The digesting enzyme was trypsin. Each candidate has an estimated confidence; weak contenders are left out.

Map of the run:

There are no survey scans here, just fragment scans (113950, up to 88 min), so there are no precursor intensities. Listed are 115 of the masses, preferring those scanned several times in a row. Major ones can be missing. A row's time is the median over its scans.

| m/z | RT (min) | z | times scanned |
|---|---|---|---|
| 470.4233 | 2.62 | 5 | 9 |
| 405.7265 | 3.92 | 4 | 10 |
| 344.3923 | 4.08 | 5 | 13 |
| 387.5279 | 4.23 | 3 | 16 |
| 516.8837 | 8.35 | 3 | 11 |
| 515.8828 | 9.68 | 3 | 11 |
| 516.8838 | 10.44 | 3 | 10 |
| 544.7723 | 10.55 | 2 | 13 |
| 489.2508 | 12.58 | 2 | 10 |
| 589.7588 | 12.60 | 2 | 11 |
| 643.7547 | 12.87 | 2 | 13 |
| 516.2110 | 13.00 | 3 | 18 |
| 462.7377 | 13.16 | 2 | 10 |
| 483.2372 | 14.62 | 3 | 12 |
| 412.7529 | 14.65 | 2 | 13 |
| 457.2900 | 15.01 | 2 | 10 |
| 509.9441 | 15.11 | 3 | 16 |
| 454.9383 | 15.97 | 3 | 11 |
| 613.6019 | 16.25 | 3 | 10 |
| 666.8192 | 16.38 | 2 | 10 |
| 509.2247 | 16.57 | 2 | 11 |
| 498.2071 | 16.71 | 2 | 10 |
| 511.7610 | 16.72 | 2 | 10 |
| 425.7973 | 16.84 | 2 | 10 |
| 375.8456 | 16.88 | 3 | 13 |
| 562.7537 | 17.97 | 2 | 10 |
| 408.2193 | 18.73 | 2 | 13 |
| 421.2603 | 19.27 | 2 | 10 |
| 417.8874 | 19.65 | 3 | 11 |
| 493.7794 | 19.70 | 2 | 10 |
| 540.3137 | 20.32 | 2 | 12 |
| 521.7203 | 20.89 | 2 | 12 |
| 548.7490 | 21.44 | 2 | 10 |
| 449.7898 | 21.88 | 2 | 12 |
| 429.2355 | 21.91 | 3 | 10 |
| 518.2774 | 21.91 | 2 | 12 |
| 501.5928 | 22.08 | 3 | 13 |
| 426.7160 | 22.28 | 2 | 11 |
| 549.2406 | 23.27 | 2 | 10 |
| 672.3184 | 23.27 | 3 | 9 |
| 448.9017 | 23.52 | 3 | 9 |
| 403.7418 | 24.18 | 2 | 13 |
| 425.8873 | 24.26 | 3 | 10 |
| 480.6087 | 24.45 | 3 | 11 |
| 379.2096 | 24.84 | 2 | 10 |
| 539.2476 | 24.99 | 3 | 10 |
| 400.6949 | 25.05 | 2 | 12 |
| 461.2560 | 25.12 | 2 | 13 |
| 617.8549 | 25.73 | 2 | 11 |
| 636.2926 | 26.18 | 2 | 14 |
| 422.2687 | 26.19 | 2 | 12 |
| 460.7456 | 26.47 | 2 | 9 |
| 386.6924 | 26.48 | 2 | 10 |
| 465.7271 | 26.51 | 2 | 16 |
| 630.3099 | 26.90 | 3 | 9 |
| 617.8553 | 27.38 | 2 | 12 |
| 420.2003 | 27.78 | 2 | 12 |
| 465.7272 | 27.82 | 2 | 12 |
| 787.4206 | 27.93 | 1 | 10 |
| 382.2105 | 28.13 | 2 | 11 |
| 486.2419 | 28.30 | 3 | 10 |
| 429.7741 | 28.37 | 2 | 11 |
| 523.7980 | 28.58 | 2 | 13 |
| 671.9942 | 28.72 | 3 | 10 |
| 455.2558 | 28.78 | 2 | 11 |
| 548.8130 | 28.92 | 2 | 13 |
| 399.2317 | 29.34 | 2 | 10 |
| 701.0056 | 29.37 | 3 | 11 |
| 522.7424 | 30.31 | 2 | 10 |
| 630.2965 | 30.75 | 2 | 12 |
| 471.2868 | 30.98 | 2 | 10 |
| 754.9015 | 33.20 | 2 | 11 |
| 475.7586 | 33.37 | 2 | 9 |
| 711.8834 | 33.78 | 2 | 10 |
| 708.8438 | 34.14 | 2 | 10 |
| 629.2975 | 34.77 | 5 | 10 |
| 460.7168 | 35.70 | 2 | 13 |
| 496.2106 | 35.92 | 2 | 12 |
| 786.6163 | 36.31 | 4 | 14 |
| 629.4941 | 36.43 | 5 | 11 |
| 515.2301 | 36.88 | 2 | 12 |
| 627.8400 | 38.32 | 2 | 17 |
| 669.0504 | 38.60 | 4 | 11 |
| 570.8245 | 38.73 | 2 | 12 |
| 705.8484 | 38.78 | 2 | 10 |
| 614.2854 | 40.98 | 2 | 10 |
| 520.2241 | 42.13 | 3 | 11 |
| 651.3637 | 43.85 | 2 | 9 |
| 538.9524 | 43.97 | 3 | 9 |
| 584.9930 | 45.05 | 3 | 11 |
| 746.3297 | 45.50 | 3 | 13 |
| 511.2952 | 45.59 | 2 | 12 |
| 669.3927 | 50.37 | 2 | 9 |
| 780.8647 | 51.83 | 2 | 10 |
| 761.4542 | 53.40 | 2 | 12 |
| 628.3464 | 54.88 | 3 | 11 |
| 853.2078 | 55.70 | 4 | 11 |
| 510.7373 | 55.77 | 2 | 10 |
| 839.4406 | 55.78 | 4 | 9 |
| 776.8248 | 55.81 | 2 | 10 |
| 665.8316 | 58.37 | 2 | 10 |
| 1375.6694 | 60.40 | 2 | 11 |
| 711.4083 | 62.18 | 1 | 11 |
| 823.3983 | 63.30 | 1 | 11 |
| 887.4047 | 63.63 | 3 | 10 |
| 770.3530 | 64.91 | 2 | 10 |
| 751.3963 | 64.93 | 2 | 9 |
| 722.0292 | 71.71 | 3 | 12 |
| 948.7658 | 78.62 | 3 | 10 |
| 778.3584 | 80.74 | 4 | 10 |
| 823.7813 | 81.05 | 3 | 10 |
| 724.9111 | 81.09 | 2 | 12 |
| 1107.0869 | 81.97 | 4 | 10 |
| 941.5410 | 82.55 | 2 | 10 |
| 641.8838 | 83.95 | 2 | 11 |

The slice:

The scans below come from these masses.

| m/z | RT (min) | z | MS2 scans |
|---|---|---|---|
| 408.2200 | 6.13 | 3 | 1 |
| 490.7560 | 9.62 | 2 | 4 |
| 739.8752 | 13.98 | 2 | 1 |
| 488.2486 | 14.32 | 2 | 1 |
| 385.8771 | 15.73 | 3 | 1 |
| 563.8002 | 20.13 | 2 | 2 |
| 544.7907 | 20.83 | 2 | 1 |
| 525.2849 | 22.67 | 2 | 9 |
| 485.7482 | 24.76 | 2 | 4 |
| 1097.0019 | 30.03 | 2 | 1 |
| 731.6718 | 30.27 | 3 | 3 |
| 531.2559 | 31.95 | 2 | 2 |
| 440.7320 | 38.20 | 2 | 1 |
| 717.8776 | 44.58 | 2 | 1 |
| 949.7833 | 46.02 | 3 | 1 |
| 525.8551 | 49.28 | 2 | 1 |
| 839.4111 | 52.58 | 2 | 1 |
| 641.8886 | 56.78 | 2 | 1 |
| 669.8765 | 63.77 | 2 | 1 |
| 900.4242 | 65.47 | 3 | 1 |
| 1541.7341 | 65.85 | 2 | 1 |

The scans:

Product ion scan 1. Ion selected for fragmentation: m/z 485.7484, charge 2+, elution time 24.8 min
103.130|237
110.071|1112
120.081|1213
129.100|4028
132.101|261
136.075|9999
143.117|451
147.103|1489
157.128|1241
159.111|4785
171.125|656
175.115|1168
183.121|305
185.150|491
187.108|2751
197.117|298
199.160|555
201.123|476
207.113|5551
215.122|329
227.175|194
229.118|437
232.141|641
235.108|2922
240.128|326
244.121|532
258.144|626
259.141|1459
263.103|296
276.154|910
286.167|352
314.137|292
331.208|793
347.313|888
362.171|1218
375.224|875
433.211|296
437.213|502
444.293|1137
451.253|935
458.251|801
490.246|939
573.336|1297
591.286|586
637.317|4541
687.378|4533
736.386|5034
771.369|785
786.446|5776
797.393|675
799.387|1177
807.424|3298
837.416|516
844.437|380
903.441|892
Assignments: 120.081 is Imm-F, 136.075 is Imm-Y, 201.123 is internal VE-CO, 207.113 is a2, 229.118 is internal VE, 235.108 is b2, 258.144 is y2-H2O, 263.103 is internal FD, 276.154 is y2, 362.171 is internal VFD, 375.224 is y3, 490.246 is y4, 637.317 is y5, 736.386 is y6, 807.424 is y7
Candidates, best first:
#1 YAVFDVEK, probability 99%

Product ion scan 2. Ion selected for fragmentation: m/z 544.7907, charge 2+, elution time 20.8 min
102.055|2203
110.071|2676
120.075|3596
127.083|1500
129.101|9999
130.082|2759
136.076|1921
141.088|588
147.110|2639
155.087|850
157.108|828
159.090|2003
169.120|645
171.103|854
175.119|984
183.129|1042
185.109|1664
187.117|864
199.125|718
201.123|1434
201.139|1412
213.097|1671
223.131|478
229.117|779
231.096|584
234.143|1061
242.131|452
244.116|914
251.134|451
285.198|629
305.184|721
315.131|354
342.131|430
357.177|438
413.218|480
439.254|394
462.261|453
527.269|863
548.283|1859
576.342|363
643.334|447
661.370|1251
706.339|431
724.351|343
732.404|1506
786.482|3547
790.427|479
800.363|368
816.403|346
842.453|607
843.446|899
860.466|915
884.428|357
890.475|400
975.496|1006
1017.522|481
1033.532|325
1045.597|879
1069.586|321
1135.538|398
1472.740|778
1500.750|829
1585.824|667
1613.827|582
Assignments: 129.101 is y1-H2O, 147.110 is y1, 159.090 is Imm-W, 201.123 is a2, 229.117 is b2, 234.143 is y2, 305.184 is y3, 315.131 is internal DQA, 357.177 is b3, 548.283 is y5, 661.370 is y6, 732.404 is y7, 842.453 is y8-H2O, 843.446 is y8-NH3, 860.466 is y8, 975.496 is y9
Candidates, best first:
#1 LDQAIGWASK, probability 99%

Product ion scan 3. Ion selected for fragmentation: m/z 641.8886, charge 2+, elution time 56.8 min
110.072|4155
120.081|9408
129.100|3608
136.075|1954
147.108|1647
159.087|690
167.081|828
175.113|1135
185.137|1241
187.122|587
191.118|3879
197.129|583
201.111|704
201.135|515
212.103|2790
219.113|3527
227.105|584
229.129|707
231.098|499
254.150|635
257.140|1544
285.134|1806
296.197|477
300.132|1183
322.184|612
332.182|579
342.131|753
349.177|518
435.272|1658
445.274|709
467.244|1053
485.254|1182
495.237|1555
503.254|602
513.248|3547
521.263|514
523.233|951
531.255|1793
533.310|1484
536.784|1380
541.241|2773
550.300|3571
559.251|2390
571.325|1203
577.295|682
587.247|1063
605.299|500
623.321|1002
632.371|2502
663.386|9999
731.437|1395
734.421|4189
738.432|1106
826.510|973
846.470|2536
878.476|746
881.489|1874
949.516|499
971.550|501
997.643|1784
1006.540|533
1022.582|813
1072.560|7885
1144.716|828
Assignments: 110.072 is Imm-H, 120.081 is Imm-F, 257.140 is a2, 285.134 is b2, 445.274 is y4, 738.432 is b7, 997.643 is y10, 1022.582 is b10, 1144.716 is y11
Candidates, best first:
#1 HFGLGLLVNALK isolated at M+1, probability 60%
#2 anything else, probability 40%

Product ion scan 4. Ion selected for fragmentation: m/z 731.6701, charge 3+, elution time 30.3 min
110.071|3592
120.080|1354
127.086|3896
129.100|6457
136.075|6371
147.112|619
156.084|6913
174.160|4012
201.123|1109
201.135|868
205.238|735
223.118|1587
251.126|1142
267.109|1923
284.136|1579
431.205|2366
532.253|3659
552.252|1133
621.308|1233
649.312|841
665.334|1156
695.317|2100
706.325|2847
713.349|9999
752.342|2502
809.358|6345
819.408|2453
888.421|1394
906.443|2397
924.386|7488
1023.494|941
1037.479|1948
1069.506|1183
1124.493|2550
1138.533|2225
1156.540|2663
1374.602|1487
Assignments: 110.071 is Imm-H, 120.080 is Imm-F, 127.086 is a2, 136.075 is Imm-Y, 201.123 is internal IS, 267.109 is y2-NH3, 284.136 is y2, 431.205 is y3, 532.253 is y4, 695.317 is y5, 706.325 is b7, 752.342 is y6, 809.358 is y7, 819.408 is b8, 906.443 is b9, 924.386 is y8, 1037.479 is y9, 1069.506 is b10, 1124.493 is y10, 1138.533 is b11-H2O, 1156.540 is b11, 1374.602 is y12
Candidates, best first:
#1 GPSQAQHISYSLDGGYTFQH, probability 99%

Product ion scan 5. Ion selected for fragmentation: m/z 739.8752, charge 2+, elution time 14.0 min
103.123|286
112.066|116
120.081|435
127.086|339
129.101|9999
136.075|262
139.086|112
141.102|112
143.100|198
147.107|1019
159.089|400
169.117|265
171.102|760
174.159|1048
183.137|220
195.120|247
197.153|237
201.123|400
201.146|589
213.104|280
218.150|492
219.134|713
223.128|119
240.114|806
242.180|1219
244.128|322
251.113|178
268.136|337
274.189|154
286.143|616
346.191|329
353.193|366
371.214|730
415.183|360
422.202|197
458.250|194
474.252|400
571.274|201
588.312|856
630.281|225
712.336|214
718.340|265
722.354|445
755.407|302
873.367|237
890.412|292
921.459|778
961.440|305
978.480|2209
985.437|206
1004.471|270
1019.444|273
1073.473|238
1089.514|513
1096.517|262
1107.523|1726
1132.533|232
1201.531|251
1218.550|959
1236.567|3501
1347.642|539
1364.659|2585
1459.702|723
Assignments: 120.081 is Imm-F, 129.101 is y1-H2O, 201.123 is y2-NH3, 218.150 is y2, 588.312 is y5, 921.459 is y7, 978.480 is y8, 1089.514 is y9-H2O, 1107.523 is y9, 1132.533 is b9, 1218.550 is y10-H2O, 1236.567 is y10, 1347.642 is y11-NH3, 1364.659 is y11
Candidates, best first:
#1 IKEEGWFNQQAK isolated at M+1, probability 99%

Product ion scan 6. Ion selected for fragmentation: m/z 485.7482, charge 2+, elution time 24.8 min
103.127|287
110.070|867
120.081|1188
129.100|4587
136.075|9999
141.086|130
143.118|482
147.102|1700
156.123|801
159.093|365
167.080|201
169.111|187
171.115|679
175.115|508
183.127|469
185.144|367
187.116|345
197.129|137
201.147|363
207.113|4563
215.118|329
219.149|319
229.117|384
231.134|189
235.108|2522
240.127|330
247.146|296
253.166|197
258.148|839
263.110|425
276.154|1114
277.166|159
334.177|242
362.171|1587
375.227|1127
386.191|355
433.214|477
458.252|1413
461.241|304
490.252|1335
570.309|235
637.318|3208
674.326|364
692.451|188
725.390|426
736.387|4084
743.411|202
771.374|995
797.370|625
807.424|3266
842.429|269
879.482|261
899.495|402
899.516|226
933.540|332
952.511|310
The same precursor as scan 1 and at about the same time. The peaks in common include scan 1's b2, y2, y3, y4, y5, y6 and y7.
Assignments: 120.081 is Imm-F, 136.075 is Imm-Y, 207.113 is a2, 219.149 is internal VF-CO, 229.117 is internal VE, 235.108 is b2, 247.146 is internal VF, 258.148 is y2-H2O, 276.154 is y2, 334.177 is b3, 362.171 is internal VFD, 375.227 is y3, 461.241 is internal VFDV, 490.252 is y4, 637.318 is y5, 736.387 is y6, 807.424 is y7
Candidates, best first:
#1 YAVFDVEK, probability 99%

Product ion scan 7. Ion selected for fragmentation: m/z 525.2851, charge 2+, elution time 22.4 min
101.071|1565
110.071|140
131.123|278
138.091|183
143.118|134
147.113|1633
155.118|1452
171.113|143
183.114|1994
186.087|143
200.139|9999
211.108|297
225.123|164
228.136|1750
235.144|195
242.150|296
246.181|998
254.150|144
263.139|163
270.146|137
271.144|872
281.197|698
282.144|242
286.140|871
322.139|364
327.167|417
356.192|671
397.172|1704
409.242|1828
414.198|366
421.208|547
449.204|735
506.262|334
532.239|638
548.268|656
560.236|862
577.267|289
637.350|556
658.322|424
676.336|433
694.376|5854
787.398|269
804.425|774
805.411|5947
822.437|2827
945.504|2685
Assignments: 101.071 is Imm-Q, 143.118 is internal GL-CO, 147.113 is y1, 171.113 is internal GL, 186.087 is internal QG, 200.139 is a2, 211.108 is b2-NH3, 228.136 is b2, 235.144 is internal YV-CO, 242.150 is internal LQ, 246.181 is y2, 263.139 is internal YV, 286.140 is internal GLD, 356.192 is b3, 409.242 is y3, 414.198 is internal QGLD, 449.204 is internal GLDY, 506.262 is y4-H2O, 637.350 is y5, 694.376 is y6, 804.425 is y7-H2O, 805.411 is y7-NH3, 822.437 is y7
Candidates, best first:
#1 NLQGLDYVK, probability 99%

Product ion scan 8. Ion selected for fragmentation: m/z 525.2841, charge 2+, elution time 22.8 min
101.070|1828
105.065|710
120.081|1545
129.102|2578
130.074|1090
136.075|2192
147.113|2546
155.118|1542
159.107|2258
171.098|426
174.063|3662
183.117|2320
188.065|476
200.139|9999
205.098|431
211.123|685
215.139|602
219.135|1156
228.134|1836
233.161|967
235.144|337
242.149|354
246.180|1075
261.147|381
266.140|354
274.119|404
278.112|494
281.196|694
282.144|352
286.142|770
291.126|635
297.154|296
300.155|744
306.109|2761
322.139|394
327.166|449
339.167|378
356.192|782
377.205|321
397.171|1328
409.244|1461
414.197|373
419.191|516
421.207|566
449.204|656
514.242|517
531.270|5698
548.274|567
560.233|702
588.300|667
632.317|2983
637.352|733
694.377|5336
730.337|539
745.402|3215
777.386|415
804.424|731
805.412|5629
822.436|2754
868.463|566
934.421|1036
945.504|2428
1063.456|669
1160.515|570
Same precursor as scan 7 and at about the same time. Recurring here: scan 7's b2, b3, y1, y2, y3, y5, y6 and y7.
Assignments: 101.070 is Imm-Q, 129.102 is y1-H2O, 136.075 is Imm-Y, 147.113 is y1, 200.139 is a2, 228.134 is b2, 246.180 is y2, 286.142 is internal GLD, 339.167 is b3-NH3, 356.192 is b3, 409.244 is y3, 414.197 is internal QGLD, 449.204 is internal GLDY, 637.352 is y5, 694.377 is y6, 804.424 is y7-H2O, 805.412 is y7-NH3, 822.436 is y7
Candidates, best first:
#1 NLQGLDYVK, probability 99%

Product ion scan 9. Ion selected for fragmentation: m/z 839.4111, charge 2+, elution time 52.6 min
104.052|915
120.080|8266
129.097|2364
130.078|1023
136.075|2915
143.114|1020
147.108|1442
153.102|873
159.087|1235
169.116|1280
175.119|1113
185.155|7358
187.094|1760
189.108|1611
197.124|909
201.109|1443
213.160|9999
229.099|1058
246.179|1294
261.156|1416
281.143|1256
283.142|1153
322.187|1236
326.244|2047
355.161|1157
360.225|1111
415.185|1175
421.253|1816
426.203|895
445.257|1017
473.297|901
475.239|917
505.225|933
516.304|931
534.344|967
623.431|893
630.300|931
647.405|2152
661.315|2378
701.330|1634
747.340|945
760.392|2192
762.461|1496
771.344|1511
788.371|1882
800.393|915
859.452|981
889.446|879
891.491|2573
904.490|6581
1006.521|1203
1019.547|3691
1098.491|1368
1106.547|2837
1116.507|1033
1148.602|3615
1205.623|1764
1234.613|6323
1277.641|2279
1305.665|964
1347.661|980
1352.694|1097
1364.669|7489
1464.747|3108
Assignments: 104.052 is Imm-M, 120.080 is Imm-F, 355.161 is b4-H2O, 426.203 is b5-H2O, 505.225 is y4, 661.315 is y6, 859.452 is y8, 1006.521 is y9, 1234.613 is y11
Candidates, best first:
#1 PSSTAPMFVVGVNEDK, probability 90%

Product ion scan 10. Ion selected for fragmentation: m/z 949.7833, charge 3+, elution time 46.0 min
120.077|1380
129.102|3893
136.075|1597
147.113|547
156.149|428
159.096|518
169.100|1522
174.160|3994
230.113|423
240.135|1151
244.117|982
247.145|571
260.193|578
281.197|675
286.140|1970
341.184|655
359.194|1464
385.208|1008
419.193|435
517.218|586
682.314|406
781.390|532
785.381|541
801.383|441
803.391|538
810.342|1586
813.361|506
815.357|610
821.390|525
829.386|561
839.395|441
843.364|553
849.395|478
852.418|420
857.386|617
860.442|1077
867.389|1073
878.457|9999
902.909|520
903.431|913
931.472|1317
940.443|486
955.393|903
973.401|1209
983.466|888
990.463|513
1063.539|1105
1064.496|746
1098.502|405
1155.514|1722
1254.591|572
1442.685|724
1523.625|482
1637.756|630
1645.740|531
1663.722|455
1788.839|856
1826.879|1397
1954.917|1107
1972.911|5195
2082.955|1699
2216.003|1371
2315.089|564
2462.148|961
Assignments: 129.102 is y1-H2O, 136.075 is Imm-Y, 147.113 is y1, 230.113 is internal AGT, 260.193 is y2, 286.140 is b3, 385.208 is b4, 815.357 is y15-NH3 2+, 902.909 is y17 2+, 983.466 is y8, 1098.502 is y9, 1155.514 is y10, 1254.591 is y11, 1442.685 is y13, 1954.917 is y19-H2O, 1972.911 is y19, 2082.955 is y20-H2O, 2216.003 is y21, 2315.089 is y22, 2462.148 is y23
Candidates, best first:
#1 GDIVFVDQPAGTGFSTVGDSDYDKDLK isolated at M+1, probability 99%

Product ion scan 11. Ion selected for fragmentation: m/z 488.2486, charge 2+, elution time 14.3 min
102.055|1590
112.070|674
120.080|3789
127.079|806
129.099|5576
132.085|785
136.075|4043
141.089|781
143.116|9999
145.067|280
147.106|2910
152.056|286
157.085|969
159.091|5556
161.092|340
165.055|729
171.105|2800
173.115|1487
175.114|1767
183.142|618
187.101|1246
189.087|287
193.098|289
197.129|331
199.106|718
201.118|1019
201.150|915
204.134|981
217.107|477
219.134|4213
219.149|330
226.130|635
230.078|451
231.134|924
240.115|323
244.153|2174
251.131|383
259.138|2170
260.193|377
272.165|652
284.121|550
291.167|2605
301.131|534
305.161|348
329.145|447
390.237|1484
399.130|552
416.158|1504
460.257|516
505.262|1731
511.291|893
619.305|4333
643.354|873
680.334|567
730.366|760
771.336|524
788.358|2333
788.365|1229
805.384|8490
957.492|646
Assignments: 143.116 is a2, 159.091 is Imm-W, 204.134 is y2, 291.167 is y3, 329.145 is internal NDV, 390.237 is y4, 416.158 is internal WND, 505.262 is y5, 619.305 is y6, 788.358 is y7-NH3, 805.384 is y7
Candidates, best first:
#1 AVWNDVSGK, probability 99%

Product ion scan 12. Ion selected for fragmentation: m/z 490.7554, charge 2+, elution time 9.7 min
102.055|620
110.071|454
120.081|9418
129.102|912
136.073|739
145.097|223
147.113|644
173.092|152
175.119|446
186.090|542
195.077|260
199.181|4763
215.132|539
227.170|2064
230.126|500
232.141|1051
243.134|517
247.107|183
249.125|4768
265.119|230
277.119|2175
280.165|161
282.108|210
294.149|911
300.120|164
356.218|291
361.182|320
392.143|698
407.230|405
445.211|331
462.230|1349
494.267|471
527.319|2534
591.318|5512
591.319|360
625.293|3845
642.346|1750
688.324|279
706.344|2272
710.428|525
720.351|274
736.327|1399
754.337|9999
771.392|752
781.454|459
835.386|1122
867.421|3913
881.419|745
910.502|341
Assignments: 102.055 is Imm-E, 136.073 is Imm-Y, 175.119 is y1, 199.181 is a2, 232.141 is y2, 356.218 is b3, 361.182 is y3, 462.230 is y4, 625.293 is y5, 736.327 is y6-H2O, 754.337 is y6, 867.421 is y7
Candidates, best first:
#1 ILEYTEGR, probability 99%

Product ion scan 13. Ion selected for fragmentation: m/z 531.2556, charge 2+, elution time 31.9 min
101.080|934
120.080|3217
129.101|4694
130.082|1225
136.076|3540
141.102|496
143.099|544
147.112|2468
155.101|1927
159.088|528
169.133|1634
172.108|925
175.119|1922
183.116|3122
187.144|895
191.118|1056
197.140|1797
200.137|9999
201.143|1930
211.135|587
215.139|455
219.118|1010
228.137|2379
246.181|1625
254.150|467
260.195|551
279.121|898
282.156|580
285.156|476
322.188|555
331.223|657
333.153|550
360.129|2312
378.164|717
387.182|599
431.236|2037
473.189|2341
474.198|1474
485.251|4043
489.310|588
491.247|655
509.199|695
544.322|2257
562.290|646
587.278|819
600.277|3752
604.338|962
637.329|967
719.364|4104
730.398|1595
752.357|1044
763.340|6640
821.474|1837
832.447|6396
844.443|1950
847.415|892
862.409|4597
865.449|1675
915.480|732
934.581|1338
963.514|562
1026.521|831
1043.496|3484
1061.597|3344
Assignments: 120.080 is Imm-F, 136.076 is Imm-Y, 172.108 is a2, 175.119 is y1, 322.188 is y2, 378.164 is internal VYD, 485.251 is y3, 600.277 is y4, 763.340 is y5, 862.409 is y6
Candidates, best first:
#1 QAVYDYFR, probability 99%

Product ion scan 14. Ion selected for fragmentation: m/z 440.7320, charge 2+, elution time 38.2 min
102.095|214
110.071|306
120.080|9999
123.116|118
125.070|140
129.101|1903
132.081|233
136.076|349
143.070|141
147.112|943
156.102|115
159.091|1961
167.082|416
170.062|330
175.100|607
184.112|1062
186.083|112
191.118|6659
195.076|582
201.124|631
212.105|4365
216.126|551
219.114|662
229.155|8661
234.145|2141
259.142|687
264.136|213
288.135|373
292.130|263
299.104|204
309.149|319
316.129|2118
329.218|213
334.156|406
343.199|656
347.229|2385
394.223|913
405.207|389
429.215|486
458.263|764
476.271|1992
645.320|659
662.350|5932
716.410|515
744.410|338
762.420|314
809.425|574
Assignments: 120.080 is Imm-F, 129.101 is y1-H2O, 147.112 is y1, 159.091 is Imm-W, 191.118 is a2, 201.124 is internal LS, 219.114 is b2, 234.145 is y2, 288.135 is internal WE-CO, 316.129 is internal WE, 329.218 is y3-H2O, 334.156 is internal FW, 347.229 is y3, 429.215 is internal WEL, 458.263 is y4-H2O, 476.271 is y4, 645.320 is y5-NH3, 662.350 is y5, 809.425 is y6
Candidates, best first:
#1 AFWELSK, probability 99%

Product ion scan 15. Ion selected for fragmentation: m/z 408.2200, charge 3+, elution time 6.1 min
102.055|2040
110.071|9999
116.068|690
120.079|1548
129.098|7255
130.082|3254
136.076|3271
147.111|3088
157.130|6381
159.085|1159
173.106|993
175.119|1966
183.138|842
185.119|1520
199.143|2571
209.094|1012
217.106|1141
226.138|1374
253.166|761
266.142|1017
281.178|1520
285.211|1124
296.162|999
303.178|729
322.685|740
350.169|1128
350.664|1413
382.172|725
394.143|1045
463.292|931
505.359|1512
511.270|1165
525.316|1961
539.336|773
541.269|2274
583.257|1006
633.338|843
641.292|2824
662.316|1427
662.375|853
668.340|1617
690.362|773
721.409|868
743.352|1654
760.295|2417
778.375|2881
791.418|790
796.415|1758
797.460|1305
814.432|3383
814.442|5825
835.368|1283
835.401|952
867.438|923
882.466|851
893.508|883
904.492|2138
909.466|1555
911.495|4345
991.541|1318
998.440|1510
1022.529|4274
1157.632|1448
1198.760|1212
Assignments: 102.055 is Imm-E, 110.071 is Imm-H, 147.111 is y1, 226.138 is y4-NH3 2+, 525.316 is y5, 633.338 is b6-CH4SO, 662.375 is y6, 791.418 is y7, 867.438 is b8, 904.492 is y8
Candidates, best first:
#1 M(+15.99)GLIEHGLAHK isolated at M+1, probability 75%
#2 anything else, probability 25%

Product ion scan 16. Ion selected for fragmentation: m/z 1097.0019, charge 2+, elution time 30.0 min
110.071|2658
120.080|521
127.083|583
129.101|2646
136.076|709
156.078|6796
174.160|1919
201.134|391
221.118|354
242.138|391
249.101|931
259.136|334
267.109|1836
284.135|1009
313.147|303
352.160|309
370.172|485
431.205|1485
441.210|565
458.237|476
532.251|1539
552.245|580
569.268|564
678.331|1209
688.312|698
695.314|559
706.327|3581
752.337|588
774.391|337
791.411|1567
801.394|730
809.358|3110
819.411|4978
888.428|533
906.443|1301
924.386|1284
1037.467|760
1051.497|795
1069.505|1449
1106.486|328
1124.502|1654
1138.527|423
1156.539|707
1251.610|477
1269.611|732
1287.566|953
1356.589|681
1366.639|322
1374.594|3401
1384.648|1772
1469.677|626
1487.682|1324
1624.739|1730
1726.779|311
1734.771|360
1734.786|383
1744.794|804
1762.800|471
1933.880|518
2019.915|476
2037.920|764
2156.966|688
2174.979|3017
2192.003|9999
The same neutral mass as scan 4, in a different charge state and at about the same time. Recurring here: scan 4's y4, y5, y6, y7, y8, y9, y10 and y12.
Assignments: 110.071 is Imm-H, 120.080 is Imm-F, 136.076 is Imm-Y, 156.078 is y1, 267.109 is y2-NH3, 284.135 is y2, 352.160 is b4-H2O, 370.172 is b4, 431.205 is y3, 441.210 is b5, 532.251 is y4, 552.245 is b6-NH3, 569.268 is b6, 678.331 is a7, 688.312 is b7-H2O, 695.314 is y5, 706.327 is b7, 752.337 is y6, 791.411 is a8, 801.394 is b8-H2O, 809.358 is y7, 819.411 is b8, 888.428 is b9-H2O, 906.443 is b9, 924.386 is y8, 1037.467 is y9, 1051.497 is b10-H2O, 1069.505 is b10, 1106.486 is y10-H2O, 1124.502 is y10, 1138.527 is b11-H2O, 1156.539 is b11, 1251.610 is b12-H2O, 1269.611 is b12, 1287.566 is y11, 1356.589 is y12-H2O, 1366.639 is b13-H2O, 1374.594 is y12, 1384.648 is b13, 1469.677 is y13-H2O, 1487.682 is y13, 1624.739 is y14, 1734.786 is y15-H2O, 1744.794 is b17-H2O, 1762.800 is b17, 1933.880 is y17-H2O, 2019.915 is b19-H2O, 2037.920 is b19
Candidates, best first:
#1 GPSQAQHISYSLDGGYTFQH, probability 99%

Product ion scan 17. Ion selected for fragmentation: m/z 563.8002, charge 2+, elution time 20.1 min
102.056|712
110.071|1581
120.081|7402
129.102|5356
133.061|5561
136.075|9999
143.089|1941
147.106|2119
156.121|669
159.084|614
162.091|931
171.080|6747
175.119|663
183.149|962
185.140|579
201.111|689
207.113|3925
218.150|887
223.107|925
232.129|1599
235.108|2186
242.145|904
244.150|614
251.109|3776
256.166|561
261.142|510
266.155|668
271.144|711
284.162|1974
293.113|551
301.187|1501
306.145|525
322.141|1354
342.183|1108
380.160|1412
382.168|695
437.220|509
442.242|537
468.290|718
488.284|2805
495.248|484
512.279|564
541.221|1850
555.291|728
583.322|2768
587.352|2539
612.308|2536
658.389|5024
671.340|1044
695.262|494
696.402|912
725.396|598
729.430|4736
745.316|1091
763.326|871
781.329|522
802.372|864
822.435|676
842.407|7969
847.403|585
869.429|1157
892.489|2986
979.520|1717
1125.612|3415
Assignments: 120.081 is Imm-F, 129.102 is y1-H2O, 136.075 is Imm-Y, 207.113 is a2, 218.150 is y2, 235.108 is b2, 306.145 is internal YAA, 322.141 is internal SYA, 380.160 is b3-H2O, 488.284 is y5, 555.291 is parent-NH3 2+, 587.352 is y6, 658.389 is y7, 729.430 is y8, 892.489 is y9, 979.520 is y10
Candidates, best first:
#1 FSYAAVGNVAK, probability 99%

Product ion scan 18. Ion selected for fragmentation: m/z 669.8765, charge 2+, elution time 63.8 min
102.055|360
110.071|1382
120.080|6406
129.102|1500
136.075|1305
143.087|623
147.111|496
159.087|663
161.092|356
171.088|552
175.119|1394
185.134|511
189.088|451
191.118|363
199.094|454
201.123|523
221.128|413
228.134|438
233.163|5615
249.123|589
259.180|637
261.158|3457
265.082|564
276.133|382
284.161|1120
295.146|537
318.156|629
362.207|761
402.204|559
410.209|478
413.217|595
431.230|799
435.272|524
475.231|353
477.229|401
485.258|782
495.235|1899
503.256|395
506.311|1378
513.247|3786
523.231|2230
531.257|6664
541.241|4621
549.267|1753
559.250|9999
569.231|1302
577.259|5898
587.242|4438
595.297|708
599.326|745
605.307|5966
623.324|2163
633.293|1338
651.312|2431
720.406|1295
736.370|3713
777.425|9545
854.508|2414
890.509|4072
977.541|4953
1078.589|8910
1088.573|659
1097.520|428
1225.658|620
Assignments: 120.080 is Imm-F, 175.119 is y1, 233.163 is a2, 261.158 is b2, 362.207 is b3, 431.230 is b4-H2O, 435.272 is y3, 506.311 is y4, 720.406 is y6, 777.425 is y7, 890.509 is y8, 977.541 is y9, 1078.589 is y10, 1225.658 is y11
Candidates, best first:
#1 LFTSLGDVAFLR, probability 99%

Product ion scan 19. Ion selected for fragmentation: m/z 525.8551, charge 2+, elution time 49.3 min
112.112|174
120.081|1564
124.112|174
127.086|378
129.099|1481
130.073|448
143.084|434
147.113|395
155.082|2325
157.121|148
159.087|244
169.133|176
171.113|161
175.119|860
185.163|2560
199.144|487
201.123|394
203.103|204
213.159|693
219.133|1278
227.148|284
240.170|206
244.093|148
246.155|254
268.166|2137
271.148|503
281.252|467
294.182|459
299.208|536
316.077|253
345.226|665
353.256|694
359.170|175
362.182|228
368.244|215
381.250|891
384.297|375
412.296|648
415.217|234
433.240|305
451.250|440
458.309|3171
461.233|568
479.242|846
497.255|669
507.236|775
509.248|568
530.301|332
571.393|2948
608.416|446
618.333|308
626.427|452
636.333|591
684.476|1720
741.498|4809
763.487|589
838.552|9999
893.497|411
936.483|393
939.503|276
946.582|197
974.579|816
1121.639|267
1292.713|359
Assignments: 127.086 is internal PG-CO, 155.082 is internal PG, 171.113 is internal GL, 175.119 is y1, 185.163 is a2, 213.159 is b2, 246.155 is y2, 268.166 is internal PGL, 345.226 is y3, 381.250 is internal PGLI, 458.309 is y4, 571.393 is y5, 684.476 is y6, 741.498 is y7, 838.552 is y8
Candidates, best first:
#1 LVPGLILVAR, probability 50%
#2 LVPGLIIVAR, probability 50%

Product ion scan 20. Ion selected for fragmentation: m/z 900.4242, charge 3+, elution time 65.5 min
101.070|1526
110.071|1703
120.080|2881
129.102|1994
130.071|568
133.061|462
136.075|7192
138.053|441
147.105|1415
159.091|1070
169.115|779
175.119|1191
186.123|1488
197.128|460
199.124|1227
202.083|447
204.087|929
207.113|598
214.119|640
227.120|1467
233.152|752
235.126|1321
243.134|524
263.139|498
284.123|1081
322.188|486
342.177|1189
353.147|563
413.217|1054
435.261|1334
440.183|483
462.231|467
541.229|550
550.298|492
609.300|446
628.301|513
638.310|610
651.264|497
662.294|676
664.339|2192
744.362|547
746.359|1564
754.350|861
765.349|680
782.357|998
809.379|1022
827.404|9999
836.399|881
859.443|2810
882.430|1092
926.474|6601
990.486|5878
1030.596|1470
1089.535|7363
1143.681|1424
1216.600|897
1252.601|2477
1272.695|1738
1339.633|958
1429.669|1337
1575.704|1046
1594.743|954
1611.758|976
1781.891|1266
Assignments: 101.070 is Imm-Q, 110.071 is Imm-H, 120.080 is Imm-F, 136.075 is Imm-Y, 175.119 is y1, 207.113 is a2, 263.139 is internal YV, 284.123 is internal PEG, 322.188 is y2, 462.231 is b4, 550.298 is y4, 609.300 is b5, 628.301 is b11-H2O 2+, 664.339 is y5, 746.359 is b6, 827.404 is y6, 859.443 is b7, 926.474 is y7, 990.486 is b8, 1089.535 is y8, 1252.601 is y9, 1339.633 is y10, 1429.669 is b13-H2O
Candidates, best first:
#1 FSQVFHLMPEGSSYYVYNDIFR, probability 99%

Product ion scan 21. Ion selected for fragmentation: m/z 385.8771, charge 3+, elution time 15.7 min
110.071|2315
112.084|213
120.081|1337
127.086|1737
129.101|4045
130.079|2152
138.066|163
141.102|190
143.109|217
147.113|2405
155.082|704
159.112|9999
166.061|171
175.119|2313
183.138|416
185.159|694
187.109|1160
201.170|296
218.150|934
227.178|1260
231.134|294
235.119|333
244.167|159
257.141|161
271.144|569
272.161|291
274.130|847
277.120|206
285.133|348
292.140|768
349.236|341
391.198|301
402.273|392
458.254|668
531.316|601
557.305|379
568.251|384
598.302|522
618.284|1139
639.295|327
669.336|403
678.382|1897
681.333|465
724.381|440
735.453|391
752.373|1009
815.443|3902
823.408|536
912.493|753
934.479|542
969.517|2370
Assignments: 110.071 is Imm-H, 120.081 is Imm-F, 127.086 is internal GP-CO, 129.101 is y1-H2O, 147.113 is y1, 155.082 is internal GP, 159.112 is a2, 187.109 is b2, 218.150 is y2, 235.119 is internal PH, 257.141 is internal HF-CO, 272.161 is y3-NH3, 277.120 is internal FE, 285.133 is internal HF, 292.140 is internal GPH, 402.273 is y4, 531.316 is y5, 678.382 is y6, 815.443 is y7, 912.493 is y8, 969.517 is y9
Candidates, best first:
#1 SVGPHFELAAK, probability 99%

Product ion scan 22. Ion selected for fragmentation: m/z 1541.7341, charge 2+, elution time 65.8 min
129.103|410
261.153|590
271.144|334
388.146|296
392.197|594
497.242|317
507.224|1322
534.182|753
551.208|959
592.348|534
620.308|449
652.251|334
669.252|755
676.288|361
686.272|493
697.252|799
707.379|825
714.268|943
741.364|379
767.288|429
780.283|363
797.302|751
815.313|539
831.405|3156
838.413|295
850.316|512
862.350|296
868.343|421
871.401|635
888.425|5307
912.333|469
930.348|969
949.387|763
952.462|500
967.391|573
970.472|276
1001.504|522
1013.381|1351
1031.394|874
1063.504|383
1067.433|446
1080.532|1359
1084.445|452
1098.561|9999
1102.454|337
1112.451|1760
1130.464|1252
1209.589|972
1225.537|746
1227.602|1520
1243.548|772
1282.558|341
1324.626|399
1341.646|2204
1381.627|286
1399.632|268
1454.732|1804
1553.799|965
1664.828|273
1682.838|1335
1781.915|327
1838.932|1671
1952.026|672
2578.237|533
Assignments: 129.103 is y1-H2O, 261.153 is y2, 388.146 is internal SGEN, 392.197 is y3, 507.224 is y4, 534.182 is b5-NH3, 551.208 is b5, 592.348 is internal PLGPNI, 620.308 is y5, 697.252 is b6-NH3, 714.268 is b6, 797.302 is b7-H2O, 815.313 is b7, 831.405 is y7, 871.401 is y8-NH3, 888.425 is y8, 912.333 is b8-H2O, 930.348 is b8, 1001.504 is y9, 1013.381 is b9-H2O, 1031.394 is b9, 1098.561 is y10, 1112.451 is b10-H2O, 1130.464 is b10, 1209.589 is y11-H2O, 1225.537 is b11-H2O, 1227.602 is y11, 1243.548 is b11, 1282.558 is b12-H2O, 1324.626 is y12-NH3, 1341.646 is y12, 1381.627 is b13-H2O, 1399.632 is b13, 1454.732 is y13, 1553.799 is y14, 1664.828 is y15-H2O, 1682.838 is y15, 1781.915 is y16, 1838.932 is y17, 1952.026 is y18
Candidates, best first:
#1 YSGENYTDTVIGVEVLNEPLGPNIDMNK isolated at M+1, probability 99%

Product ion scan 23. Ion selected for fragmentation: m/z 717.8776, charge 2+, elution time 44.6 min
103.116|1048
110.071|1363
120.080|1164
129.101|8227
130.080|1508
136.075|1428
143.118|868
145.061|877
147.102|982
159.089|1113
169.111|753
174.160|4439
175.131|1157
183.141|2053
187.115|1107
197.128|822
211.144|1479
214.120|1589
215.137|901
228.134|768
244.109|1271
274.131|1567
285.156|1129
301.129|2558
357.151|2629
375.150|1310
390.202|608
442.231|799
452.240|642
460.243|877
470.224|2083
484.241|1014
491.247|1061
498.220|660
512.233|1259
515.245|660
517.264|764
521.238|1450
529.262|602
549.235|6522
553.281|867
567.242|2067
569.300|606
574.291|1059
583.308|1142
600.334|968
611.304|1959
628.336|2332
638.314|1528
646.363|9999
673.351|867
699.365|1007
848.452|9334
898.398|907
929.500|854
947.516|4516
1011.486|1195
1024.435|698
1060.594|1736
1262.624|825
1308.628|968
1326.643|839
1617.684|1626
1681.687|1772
Assignments: 120.080 is Imm-F, 129.101 is y1-H2O, 145.061 is b2, 375.150 is b4, 390.202 is y3, 470.224 is b5-H2O, 491.247 is y4, 569.300 is b6-H2O, 574.291 is internal PIFTD, 638.314 is y5, 848.452 is y7, 929.500 is y8-H2O, 947.516 is y8, 1060.594 is y9
Candidates, best first:
#1 SGETIVPIFTDQK, probability 99%

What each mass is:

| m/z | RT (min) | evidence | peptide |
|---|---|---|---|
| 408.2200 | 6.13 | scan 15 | M(+15.99)GLIEHGLAHK isolated at M+1 (uncertain) |
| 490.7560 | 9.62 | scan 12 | ILEYTEGR |
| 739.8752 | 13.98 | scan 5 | IKEEGWFNQQAK isolated at M+1 |
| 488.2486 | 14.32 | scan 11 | AVWNDVSGK |
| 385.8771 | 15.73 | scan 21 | SVGPHFELAAK |
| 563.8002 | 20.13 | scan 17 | FSYAAVGNVAK |
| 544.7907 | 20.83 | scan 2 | LDQAIGWASK |
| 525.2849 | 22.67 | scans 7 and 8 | NLQGLDYVK |
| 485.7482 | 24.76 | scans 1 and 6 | YAVFDVEK |
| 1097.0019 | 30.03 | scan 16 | GPSQAQHISYSLDGGYTFQH |
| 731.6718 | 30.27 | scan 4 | GPSQAQHISYSLDGGYTFQH |
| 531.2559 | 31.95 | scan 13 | QAVYDYFR |
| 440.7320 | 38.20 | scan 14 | AFWELSK |
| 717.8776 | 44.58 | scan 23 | SGETIVPIFTDQK |
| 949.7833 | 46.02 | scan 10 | GDIVFVDQPAGTGFSTVGDSDYDKDLK isolated at M+1 |
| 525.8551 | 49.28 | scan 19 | LVPGLILVAR (I or L uncertain) |
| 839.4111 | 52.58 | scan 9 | PSSTAPMFVVGVNEDK |
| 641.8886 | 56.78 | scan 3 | HFGLGLLVNALK isolated at M+1 (uncertain) |
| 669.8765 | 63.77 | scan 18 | LFTSLGDVAFLR |
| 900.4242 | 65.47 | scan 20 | FSQVFHLMPEGSSYYVYNDIFR |
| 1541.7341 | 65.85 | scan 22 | YSGENYTDTVIGVEVLNEPLGPNIDMNK isolated at M+1 |